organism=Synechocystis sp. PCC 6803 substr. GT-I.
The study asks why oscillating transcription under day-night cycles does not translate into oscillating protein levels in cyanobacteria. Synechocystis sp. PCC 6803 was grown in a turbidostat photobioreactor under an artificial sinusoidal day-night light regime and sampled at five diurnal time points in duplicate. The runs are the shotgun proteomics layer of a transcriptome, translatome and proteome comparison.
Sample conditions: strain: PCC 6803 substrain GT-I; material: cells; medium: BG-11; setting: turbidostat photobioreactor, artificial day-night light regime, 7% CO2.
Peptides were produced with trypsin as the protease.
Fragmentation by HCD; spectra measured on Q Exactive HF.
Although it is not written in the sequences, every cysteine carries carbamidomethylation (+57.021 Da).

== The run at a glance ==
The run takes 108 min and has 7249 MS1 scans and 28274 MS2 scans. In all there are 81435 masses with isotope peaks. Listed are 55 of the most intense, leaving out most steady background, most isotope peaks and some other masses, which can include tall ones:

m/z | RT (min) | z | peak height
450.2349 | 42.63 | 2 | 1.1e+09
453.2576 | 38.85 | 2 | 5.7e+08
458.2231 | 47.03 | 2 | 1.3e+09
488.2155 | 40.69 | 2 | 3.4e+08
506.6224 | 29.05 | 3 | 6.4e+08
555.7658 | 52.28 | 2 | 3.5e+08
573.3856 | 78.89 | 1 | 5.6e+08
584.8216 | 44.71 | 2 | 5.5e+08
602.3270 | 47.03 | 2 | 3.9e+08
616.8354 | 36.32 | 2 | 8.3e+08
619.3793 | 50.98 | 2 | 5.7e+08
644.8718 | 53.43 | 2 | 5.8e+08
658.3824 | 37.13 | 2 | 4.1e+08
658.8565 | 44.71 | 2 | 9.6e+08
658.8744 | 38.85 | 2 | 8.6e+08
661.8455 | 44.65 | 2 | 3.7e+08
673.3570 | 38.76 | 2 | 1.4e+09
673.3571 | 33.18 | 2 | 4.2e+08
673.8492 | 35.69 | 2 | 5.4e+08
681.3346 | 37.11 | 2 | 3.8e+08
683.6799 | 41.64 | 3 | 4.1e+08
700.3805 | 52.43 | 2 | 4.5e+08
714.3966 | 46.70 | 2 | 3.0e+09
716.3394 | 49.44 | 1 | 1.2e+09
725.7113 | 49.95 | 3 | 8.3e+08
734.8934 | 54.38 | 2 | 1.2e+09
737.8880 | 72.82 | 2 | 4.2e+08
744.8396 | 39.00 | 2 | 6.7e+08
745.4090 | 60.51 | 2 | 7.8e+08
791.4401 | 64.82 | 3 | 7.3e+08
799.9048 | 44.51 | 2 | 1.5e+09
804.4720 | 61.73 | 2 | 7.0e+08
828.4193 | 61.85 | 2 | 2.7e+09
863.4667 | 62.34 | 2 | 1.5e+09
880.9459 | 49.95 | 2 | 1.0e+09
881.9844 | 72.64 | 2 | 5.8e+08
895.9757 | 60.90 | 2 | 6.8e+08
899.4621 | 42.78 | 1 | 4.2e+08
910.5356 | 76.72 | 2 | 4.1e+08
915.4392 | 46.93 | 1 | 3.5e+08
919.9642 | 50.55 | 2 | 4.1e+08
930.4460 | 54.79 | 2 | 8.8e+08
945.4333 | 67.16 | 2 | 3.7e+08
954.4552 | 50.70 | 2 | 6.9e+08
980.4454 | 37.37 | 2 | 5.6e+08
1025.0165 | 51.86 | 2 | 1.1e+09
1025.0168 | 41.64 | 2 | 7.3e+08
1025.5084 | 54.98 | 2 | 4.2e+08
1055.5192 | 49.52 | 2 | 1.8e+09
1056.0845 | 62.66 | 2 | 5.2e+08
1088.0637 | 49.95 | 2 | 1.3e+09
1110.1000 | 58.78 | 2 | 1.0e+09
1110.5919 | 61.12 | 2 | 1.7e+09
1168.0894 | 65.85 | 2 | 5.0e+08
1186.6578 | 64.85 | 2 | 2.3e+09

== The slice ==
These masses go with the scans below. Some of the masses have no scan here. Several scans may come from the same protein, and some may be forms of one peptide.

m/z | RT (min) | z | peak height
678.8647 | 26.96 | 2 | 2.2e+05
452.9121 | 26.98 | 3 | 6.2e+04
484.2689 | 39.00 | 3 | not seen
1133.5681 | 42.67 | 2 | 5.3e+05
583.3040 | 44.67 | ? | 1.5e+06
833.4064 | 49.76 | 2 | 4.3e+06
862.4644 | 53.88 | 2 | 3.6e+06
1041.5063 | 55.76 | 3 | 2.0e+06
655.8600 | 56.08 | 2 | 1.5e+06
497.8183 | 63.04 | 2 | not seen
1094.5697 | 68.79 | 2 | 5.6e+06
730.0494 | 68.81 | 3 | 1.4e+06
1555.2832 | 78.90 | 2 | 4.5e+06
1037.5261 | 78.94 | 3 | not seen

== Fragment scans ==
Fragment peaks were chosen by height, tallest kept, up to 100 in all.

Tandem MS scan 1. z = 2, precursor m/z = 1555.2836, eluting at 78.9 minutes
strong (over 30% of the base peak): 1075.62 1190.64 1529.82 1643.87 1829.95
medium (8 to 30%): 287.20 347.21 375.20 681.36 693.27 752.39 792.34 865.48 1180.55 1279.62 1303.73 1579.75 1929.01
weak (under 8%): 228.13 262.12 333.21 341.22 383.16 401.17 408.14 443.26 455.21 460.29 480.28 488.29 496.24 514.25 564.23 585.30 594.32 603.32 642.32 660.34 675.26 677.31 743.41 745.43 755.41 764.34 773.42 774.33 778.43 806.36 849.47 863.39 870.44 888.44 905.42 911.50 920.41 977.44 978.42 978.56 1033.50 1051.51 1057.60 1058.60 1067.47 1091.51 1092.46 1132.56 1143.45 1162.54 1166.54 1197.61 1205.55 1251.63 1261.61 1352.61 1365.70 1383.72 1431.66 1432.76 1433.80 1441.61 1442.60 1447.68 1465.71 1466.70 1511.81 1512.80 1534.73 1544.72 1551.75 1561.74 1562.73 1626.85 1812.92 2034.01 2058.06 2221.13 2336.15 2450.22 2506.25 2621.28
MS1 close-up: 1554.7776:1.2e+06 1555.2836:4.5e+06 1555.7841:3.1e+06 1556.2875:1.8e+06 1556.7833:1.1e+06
Match: FGGILN(+0.98)GLDYEVWNPEIDPLLASNFSVK at M+1 - strong, 90%
Source protein: Probable glycogen synthase 2 (glgA2, P72623)
Identified fragments: 228.13 internal-GGI, 262.12 b(3), 333.21 y(3), 341.22 internal-GGIL, 347.21 a(4), 375.20 b(4), 401.17 internal-N(+0.98)GLD, 408.14 internal-DYE, 455.21 internal-PEID, 460.29 a(5), 480.28 y(4), 488.29 b(5), 585.30 b(6)-H2O, 594.32 y(5), 603.32 b(6), 642.32 b(7)-H2O, 660.34 b(7), 681.36 y(6), 745.43 a(8), 752.39 y(7), 755.41 b(8)-H2O, 773.42 b(8), 865.48 y(8), 870.44 b(9)-H2O, 888.44 b(9), 978.56 y(9), 1033.50 b(10)-H2O, 1051.51 b(10), 1057.60 y(10)-H2O, 1058.60 y(10)-H2O isotope, 1075.62 y(10), 1162.54 b(11)-H2O, 1180.55 b(11), 1190.64 y(11), 1251.63 a(12), 1261.61 b(12)-H2O, 1279.62 b(12), 1303.73 y(12), 1432.76 y(13), 1465.71 b(13), 1466.70 b(13) isotope, 1511.81 y(14)-H2O, 1512.80 y(14)-NH3, 1529.82 y(14), 1551.75 a(14), 1561.74 b(14)-H2O, 1562.73 b(14)-H2O isotope, 1579.75 b(14), 1626.85 y(15)-NH3, 1643.87 y(15), 1812.92 y(16)-NH3, 1829.95 y(16), 1929.01 y(17), 2058.06 y(18), 2221.13 y(19), 2336.15 y(20), 2506.25 y(22), 2621.28 y(23)

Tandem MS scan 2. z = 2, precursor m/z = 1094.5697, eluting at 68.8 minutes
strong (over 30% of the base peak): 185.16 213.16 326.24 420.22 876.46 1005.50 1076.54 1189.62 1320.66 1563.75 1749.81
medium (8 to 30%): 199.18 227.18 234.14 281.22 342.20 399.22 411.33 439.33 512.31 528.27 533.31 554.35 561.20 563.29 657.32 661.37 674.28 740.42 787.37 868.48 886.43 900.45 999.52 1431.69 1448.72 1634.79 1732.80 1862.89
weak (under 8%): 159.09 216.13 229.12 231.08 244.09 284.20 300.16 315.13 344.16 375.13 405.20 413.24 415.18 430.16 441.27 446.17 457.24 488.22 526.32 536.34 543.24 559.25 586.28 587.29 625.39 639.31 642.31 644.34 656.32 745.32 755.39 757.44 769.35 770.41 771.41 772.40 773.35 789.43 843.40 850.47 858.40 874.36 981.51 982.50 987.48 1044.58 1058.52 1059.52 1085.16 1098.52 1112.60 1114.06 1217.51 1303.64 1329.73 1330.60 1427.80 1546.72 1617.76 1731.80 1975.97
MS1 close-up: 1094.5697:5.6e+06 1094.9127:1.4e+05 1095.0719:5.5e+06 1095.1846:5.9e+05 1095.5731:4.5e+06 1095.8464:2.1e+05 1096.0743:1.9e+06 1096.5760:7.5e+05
Match: LVLIDADQMIAESQQLWSK - very strong, 99%
Source protein: PatA subfamily (sll0038, Q55448)
Identified fragments: 159.09 immonium W, 185.16 a(2), 199.18 internal-LI-CO, 213.16 b(2), 216.13 y(2)-H2O, 227.18 internal-LI, 229.12 internal-ID, 234.14 y(2), 244.09 internal-DQ, 300.16 internal-IDA, 315.13 internal-ADQ, 326.24 b(3), 342.20 internal-LID, 344.16 internal-SQQ, 375.13 internal-DQM, 411.33 a(4), 413.24 internal-LIDA, 415.18 internal-IDAD, 420.22 y(3), 430.16 internal-DADQ, 439.33 b(4), 441.27 internal-VLID, 446.17 internal-ADQM, 457.24 internal-SQQL, 488.22 internal-DQMI, 533.31 y(4), 536.34 b(5)-H2O, 554.35 b(5), 625.39 b(6), 644.34 y(5)-NH3, 661.37 y(5), 740.42 b(7), 771.41 y(6)-H2O, 772.40 y(6)-NH3, 789.43 y(6), 850.47 b(8)-H2O, 868.48 b(8), 876.46 y(7), 981.51 b(9)-H2O, 982.50 b(9)-NH3, 999.52 b(9), 1005.50 y(8), 1058.52 y(9)-H2O, 1076.54 y(9), 1112.60 b(10), 1189.62 y(10), 1303.64 y(11)-NH3, 1320.66 y(11), 1431.69 y(12)-NH3, 1448.72 y(12), 1546.72 y(13)-NH3, 1563.75 y(13), 1617.76 y(14)-NH3, 1634.79 y(14), 1731.80 y(15)-H2O, 1732.80 y(15)-NH3, 1749.81 y(15), 1862.89 y(16), 1975.97 y(17)

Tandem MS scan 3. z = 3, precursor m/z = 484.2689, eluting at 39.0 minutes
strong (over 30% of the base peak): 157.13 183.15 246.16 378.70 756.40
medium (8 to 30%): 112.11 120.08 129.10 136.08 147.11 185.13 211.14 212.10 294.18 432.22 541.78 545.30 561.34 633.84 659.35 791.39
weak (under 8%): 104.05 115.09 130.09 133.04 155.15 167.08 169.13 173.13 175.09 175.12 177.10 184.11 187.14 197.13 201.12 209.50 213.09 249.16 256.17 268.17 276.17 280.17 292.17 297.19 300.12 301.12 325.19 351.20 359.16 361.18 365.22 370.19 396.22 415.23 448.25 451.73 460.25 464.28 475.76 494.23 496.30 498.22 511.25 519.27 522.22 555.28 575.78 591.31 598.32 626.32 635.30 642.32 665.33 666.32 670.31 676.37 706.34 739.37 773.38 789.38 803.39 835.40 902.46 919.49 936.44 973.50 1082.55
Match: AIALYKDDPVAFK - very strong, 99%
Source protein: Probable glycogen synthase 2 (glgA2, P72623)
Identified fragments: 120.08 immonium F, 129.10 y(1)-H2O, 130.09 y(1)-NH3, 136.08 immonium Y, 147.11 y(1), 157.13 a(2), 185.13 b(2), 256.17 b(3), 268.17 internal-PVA, 276.17 y(2)-H2O, 294.18 y(2), 359.16 internal-KDD, 365.22 y(3), 415.23 internal-PVAF, 451.73 y(8)-NH3++, 460.25 y(8)++, 464.28 y(4), 522.22 internal-YKDD, 541.78 y(9)++, 561.34 y(5), 598.32 y(10)++, 633.84 y(11)++, 676.37 y(6), 773.38 y(7)-H2O, 791.39 y(7), 902.46 y(8)-NH3, 919.49 y(8), 1082.55 y(9)

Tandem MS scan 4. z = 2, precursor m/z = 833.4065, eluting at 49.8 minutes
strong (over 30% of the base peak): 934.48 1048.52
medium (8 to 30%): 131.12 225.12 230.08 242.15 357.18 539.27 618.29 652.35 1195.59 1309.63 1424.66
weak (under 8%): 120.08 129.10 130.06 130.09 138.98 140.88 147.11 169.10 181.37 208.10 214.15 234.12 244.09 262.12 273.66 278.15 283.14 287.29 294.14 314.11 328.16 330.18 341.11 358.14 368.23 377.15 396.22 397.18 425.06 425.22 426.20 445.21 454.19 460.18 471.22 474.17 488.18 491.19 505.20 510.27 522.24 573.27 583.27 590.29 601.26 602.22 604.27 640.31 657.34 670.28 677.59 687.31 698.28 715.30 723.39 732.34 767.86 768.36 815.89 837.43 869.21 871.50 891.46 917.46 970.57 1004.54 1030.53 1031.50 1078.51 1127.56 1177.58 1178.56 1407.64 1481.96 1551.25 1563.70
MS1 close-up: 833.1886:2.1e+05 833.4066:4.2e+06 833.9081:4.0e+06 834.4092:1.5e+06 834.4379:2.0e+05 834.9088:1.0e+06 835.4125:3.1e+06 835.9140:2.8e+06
Match: LQDNFNPNAINFMK - very strong, 99%
Source protein: Probable glycogen synthase 2 (glgA2, P72623)
Identified fragments: 120.08 immonium F, 129.10 y(1)-H2O, 130.09 y(1)-NH3, 147.11 y(1), 214.15 a(2), 225.12 b(2)-NH3, 230.08 internal-DN, 234.12 internal-NF-CO, 242.15 b(2), 244.09 internal-QD, 262.12 internal-NF, 278.15 y(2), 283.14 internal-PNA, 357.18 b(3), 358.14 internal-QDN, 377.15 internal-DNF, 396.22 internal-PNAI, 397.18 internal-NPNA, 425.22 y(3), 454.19 b(4)-NH3, 471.22 b(4), 491.19 internal-DNFN, 505.20 internal-QDNF, 510.27 internal-PNAIN, 522.24 y(4)-NH3, 539.27 y(4), 590.29 a(5), 601.26 b(5)-NH3, 618.29 b(5), 652.35 y(5), 657.34 internal-PNAINF, 715.30 b(6)-NH3, 723.39 y(6), 732.34 b(6), 767.86 y(13)-H2O++, 768.36 y(13)-H2O++ isotope, 837.43 y(7), 917.46 y(8)-NH3, 934.48 y(8), 1031.50 y(9)-NH3, 1048.52 y(9), 1127.56 b(10), 1178.56 y(10)-NH3, 1195.59 y(10), 1309.63 y(11), 1407.64 y(12)-NH3, 1424.66 y(12)

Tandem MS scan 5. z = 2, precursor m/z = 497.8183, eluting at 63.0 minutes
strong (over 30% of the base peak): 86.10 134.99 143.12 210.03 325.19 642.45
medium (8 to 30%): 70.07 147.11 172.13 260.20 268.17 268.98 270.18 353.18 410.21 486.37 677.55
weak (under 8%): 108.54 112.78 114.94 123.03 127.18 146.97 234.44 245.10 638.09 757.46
Match: (-17.03)-QAGIGVIILK - very strong, 99%
Source protein: Uncharacterized protein (ssl8003, Q6ZE89)
Identified fragments: 86.10 immonium L/I, 147.11 y(1), 260.20 y(2), 270.18 internal-IGV, 325.19 a(4), 353.18 b(4), 410.21 b(5), 486.37 y(4), 642.45 y(6)

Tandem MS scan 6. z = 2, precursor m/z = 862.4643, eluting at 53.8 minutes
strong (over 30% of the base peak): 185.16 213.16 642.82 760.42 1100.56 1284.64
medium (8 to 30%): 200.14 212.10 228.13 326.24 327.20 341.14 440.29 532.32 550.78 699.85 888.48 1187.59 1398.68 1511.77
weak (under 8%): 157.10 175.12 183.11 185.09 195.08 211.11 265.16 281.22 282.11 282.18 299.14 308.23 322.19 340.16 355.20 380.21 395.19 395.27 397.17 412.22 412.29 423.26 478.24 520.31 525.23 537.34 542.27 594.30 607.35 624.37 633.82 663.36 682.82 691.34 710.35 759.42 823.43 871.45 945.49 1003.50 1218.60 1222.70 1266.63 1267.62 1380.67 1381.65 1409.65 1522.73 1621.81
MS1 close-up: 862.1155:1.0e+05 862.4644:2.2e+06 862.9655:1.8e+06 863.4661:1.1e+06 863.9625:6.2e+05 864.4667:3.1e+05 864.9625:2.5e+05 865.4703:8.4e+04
Match: IVINPSPDQPMPLFR - very strong, 99%
Source protein: Slr0431 protein (slr0431, Q55113)
Identified fragments: 157.10 internal-PS-CO, 175.12 y(1), 185.09 internal-PS, 185.16 a(2), 200.14 internal-IN-CO, 212.10 internal-NP, 213.16 b(2), 228.13 internal-IN, 299.14 internal-NPS, 308.23 b(3)-H2O, 322.19 y(2), 326.24 b(3), 327.20 internal-VIN, 341.14 internal-PDQ, 397.17 internal-PSPD, 412.22 internal-INPS, 412.29 a(4), 423.26 b(4)-NH3, 440.29 b(4), 520.31 b(5)-NH3, 525.23 internal-PSPDQ, 532.32 y(4), 537.34 b(5), 542.27 y(9)-NH3++, 550.78 y(9)++, 594.30 y(10)++, 607.35 b(6)-NH3, 624.37 b(6), 633.82 y(11)-H2O++, 642.82 y(11)++, 663.36 y(5), 691.34 y(12)-NH3++, 699.85 y(12)++, 760.42 y(6), 871.45 y(7)-NH3, 888.48 y(7), 1003.50 y(8), 1100.56 y(9), 1187.59 y(10), 1266.63 y(11)-H2O, 1267.62 y(11)-NH3, 1284.64 y(11), 1380.67 y(12)-H2O, 1381.65 y(12)-NH3, 1398.68 y(12), 1511.77 y(13)

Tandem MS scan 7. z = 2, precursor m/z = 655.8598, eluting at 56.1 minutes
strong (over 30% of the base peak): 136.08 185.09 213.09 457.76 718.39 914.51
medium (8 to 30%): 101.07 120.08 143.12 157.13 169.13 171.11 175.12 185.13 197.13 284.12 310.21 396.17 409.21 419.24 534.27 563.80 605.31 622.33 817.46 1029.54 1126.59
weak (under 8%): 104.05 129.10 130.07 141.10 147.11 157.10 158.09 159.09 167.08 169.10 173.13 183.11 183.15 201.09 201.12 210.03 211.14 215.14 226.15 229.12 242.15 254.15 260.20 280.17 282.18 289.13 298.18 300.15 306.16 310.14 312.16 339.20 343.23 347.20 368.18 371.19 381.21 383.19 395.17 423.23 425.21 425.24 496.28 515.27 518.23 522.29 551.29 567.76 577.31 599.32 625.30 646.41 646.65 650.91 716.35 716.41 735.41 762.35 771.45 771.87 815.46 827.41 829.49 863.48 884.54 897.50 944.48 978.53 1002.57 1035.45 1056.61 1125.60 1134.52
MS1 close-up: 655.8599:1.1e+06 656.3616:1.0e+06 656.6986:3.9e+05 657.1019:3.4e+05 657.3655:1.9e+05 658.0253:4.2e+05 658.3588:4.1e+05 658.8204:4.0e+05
Match: LAPDPVLADMLR - strong, 95%
Source protein: Urease accessory protein UreE (ureE, P73462)
Identified fragments: 104.05 immonium M, 141.10 internal-AP-CO, 157.13 a(2), 158.09 y(1)-NH3, 169.10 internal-AP, 169.13 internal-PV-CO, 175.12 y(1), 185.09 internal-PD-CO, 185.13 b(2), 197.13 internal-PV, 213.09 internal-PD, 282.18 b(3), 284.12 internal-APD, 300.15 internal-LAD, 310.14 internal-PDP, 310.21 internal-PVL, 312.16 internal-DPV, 409.21 internal-PDPV, 419.24 y(3), 425.24 internal-DPVL, 457.76 y(8)++, 496.28 internal-PVLAD, 515.27 y(9)++, 522.29 internal-PDPVL, 534.27 y(4), 563.80 y(10)++, 599.32 y(11)++, 605.31 y(5), 718.39 y(6), 817.46 y(7), 914.51 y(8), 1029.54 y(9), 1126.59 y(10)

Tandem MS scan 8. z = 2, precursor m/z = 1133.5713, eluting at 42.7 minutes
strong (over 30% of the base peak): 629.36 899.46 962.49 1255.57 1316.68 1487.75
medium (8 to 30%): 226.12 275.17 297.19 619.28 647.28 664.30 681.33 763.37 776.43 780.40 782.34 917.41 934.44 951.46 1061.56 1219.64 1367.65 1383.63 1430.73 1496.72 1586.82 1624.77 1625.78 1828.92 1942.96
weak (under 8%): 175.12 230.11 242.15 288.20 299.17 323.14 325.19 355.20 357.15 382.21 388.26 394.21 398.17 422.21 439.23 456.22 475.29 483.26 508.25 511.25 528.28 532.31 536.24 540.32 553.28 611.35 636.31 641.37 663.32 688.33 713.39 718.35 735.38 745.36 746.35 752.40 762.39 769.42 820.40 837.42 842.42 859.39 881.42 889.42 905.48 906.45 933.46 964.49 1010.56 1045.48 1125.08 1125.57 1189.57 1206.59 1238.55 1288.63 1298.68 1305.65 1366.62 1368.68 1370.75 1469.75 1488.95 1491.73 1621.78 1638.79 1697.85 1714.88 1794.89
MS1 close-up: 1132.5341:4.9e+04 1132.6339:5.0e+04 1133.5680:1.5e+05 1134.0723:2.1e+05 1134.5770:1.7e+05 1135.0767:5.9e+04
Match: LQTQGLQLQPNYVYSNNER at M+1 - very strong, 99%
Source protein: Slr0431 protein (slr0431, Q55113)
Identified fragments: 175.12 y(1), 242.15 b(2), 325.19 b(3)-H2O, 511.25 b(5)-NH3, 528.28 b(5), 619.28 y(5), 641.37 b(6), 769.42 b(7), 782.34 y(6), 881.42 y(7), 889.42 y(15)-NH3++, 1010.56 b(9), 1238.55 y(10)-NH3, 1255.57 y(10), 1366.62 y(11)-NH3, 1383.63 y(11), 1496.72 y(12), 1624.77 y(13), 1625.78 y(13) isotope, 1794.89 y(15)

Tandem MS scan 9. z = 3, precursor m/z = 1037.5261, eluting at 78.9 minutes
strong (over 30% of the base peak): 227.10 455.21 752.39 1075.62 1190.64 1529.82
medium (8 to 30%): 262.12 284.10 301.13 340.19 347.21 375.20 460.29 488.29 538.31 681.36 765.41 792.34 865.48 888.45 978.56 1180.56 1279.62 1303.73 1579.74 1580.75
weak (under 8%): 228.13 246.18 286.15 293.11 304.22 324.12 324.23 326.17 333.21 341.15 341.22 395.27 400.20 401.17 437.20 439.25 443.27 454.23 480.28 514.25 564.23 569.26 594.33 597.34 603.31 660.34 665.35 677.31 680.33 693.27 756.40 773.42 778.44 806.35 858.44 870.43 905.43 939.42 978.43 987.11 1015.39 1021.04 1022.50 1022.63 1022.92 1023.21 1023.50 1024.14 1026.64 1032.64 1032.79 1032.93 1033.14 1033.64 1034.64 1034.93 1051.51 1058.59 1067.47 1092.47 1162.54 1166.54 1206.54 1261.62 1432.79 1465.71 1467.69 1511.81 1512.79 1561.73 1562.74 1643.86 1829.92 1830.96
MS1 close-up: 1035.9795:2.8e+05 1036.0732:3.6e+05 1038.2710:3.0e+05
Match: FGGILN(+0.98)GLDYEVWNPEIDPLLASNFSVK at M+2 - strong, 90%
Source protein: Probable glycogen synthase 2 (glgA2, P72623)
Identified fragments: 227.10 internal-PE, 228.13 internal-GGI, 246.18 y(2), 262.12 b(3), 286.15 internal-VW, 293.11 internal-YE, 301.13 internal-WN, 324.23 internal-PLL, 326.17 internal-IDP, 333.21 y(3), 340.19 internal-PEI, 341.15 internal-NPE, 341.22 internal-GGIL, 347.21 a(4), 375.20 b(4), 395.27 internal-PLLA, 400.20 internal-VWN, 401.17 internal-N(+0.98)GLD, 439.25 internal-IDPL, 454.23 internal-NPEI, 455.21 internal-PEID, 460.29 a(5), 480.28 y(4), 488.29 b(5), 538.31 y(10)++, 594.33 y(5), 603.31 b(6), 660.34 b(7), 665.35 internal-PEIDPL, 681.36 y(6), 752.39 y(7), 765.41 y(14)++, 773.42 b(8), 865.48 y(8), 870.43 b(9)-H2O, 888.45 b(9), 978.56 y(9), 1051.51 b(10), 1058.59 y(10)-NH3, 1075.62 y(10), 1162.54 b(11)-H2O, 1180.56 b(11), 1190.64 y(11), 1261.62 b(12)-H2O, 1279.62 b(12), 1303.73 y(12), 1465.71 b(13), 1511.81 y(14)-H2O, 1512.79 y(14)-NH3, 1529.82 y(14), 1561.73 b(14)-H2O, 1562.74 b(14)-H2O isotope, 1579.74 b(14), 1580.75 b(14) isotope, 1643.86 y(15)

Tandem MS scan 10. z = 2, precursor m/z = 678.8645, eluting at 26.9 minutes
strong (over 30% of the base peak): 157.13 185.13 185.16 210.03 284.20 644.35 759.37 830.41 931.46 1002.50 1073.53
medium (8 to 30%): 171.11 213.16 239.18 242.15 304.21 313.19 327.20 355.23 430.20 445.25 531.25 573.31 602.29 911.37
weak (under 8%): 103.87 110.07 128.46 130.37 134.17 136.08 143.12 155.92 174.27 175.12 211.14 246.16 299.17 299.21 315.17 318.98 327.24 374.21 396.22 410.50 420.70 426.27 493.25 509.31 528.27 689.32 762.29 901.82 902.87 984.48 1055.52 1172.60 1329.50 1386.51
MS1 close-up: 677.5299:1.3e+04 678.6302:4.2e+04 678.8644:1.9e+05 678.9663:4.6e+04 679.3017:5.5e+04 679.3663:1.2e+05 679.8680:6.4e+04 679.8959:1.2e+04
Match: ALVAATADAQAQAR - very strong, 99%
Source protein: Slr0431 protein (slr0431, Q55113)
Identified fragments: 143.12 internal-VA-CO, 157.13 a(2), 171.11 internal-VA, 175.12 y(1), 185.13 b(2), 185.16 internal-LV-CO, 213.16 internal-LV, 242.15 internal-VAA, 246.16 y(2), 284.20 b(3), 315.17 internal-AATA, 327.24 a(4), 355.23 b(4), 374.21 y(3), 426.27 b(5), 445.25 y(4), 509.31 b(6)-H2O, 528.27 y(11)-H2O++, 573.31 y(5), 644.35 y(6), 759.37 y(7), 830.41 y(8), 931.46 y(9), 984.48 y(10)-H2O, 1002.50 y(10), 1055.52 y(11)-H2O, 1073.53 y(11), 1172.60 y(12)

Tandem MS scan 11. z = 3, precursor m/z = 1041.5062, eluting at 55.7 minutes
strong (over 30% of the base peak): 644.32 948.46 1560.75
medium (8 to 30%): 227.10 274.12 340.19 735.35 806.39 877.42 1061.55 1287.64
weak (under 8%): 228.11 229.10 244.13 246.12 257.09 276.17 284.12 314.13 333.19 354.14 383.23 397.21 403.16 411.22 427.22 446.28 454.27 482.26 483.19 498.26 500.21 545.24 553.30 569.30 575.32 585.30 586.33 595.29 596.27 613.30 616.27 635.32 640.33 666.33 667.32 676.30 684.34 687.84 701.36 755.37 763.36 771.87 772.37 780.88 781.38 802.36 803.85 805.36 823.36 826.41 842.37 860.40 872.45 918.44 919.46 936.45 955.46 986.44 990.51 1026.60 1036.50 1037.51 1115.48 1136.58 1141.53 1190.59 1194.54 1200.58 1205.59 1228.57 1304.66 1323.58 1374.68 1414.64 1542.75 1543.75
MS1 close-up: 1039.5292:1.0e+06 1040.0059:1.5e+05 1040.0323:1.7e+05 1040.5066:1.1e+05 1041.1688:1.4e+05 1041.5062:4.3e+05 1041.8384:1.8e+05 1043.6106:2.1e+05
Match: SAVANAEHN(+0.98)EGLEPADLVVSQAFADGGPSLR - weak, 40%; alternatively SAVAN(+0.98)AEHNEGLEPADLVVSQAFADGGPSLR - very weak, 35%
Source protein: Large ribosomal subunit protein uL22 (rplV, P73315), if the peptide is right
Identified fragments for the leading candidate: 284.12 internal-PAD, 340.19 internal-LEP, 397.21 internal-GLEP, 411.22 internal-LEPA, 586.33 y(6), 644.32 y(13)-NH3++, 684.34 y(7)-NH3, 701.36 y(7), 755.37 y(8)-NH3, 803.85 b(16)++, 860.40 b(17)++, 919.46 y(9), 990.51 y(10), 1194.54 b(12), 1205.59 y(12), 1287.64 y(13)-NH3, 1304.66 y(13), 1323.58 b(13)

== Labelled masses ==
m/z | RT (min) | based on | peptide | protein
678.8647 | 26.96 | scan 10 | ALVAATADAQAQAR | Slr0431 protein (Q55113)
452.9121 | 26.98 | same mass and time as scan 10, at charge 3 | ALVAATADAQAQAR | Slr0431 protein (Q55113)
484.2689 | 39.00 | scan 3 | AIALYKDDPVAFK | glgA2
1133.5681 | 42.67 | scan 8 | LQTQGLQLQPNYVYSNNER at M+1 | Slr0431 protein (Q55113)
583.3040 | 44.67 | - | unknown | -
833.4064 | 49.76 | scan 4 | LQDNFNPNAINFMK | glgA2
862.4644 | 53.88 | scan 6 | IVINPSPDQPMPLFR | Slr0431 protein (Q55113)
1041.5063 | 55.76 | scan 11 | SAVANAEHN(+0.98)EGLEPADLVVSQAFADGGPSLR (only a guess) | rplV, if the peptide is right
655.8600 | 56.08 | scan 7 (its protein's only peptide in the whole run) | LAPDPVLADMLR | ureE (rests on one peptide)
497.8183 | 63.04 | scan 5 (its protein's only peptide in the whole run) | (-17.03)-QAGIGVIILK | Uncharacterized protein (Q6ZE89) (rests on one peptide)
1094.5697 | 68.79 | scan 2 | LVLIDADQMIAESQQLWSK | PatA subfamily (Q55448)
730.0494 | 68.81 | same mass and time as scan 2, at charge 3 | LVLIDADQMIAESQQLWSK | PatA subfamily (Q55448)
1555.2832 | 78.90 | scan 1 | FGGILN(+0.98)GLDYEVWNPEIDPLLASNFSVK at M+1 | glgA2
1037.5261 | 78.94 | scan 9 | FGGILN(+0.98)GLDYEVWNPEIDPLLASNFSVK at M+2 | glgA2

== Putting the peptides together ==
- Scans 1, 3, 4 and 9: 3 peptides of Probable glycogen synthase 2 (glgA2, P72623). These scans cover residues 196-209, 249-276 and 450-462 of its 491 residues.
- Scans 6, 8 and 10: 3 peptides of Slr0431 protein (slr0431, Q55113). These scans cover residues 102-120, 174-187 and 203-217 of its 250 residues.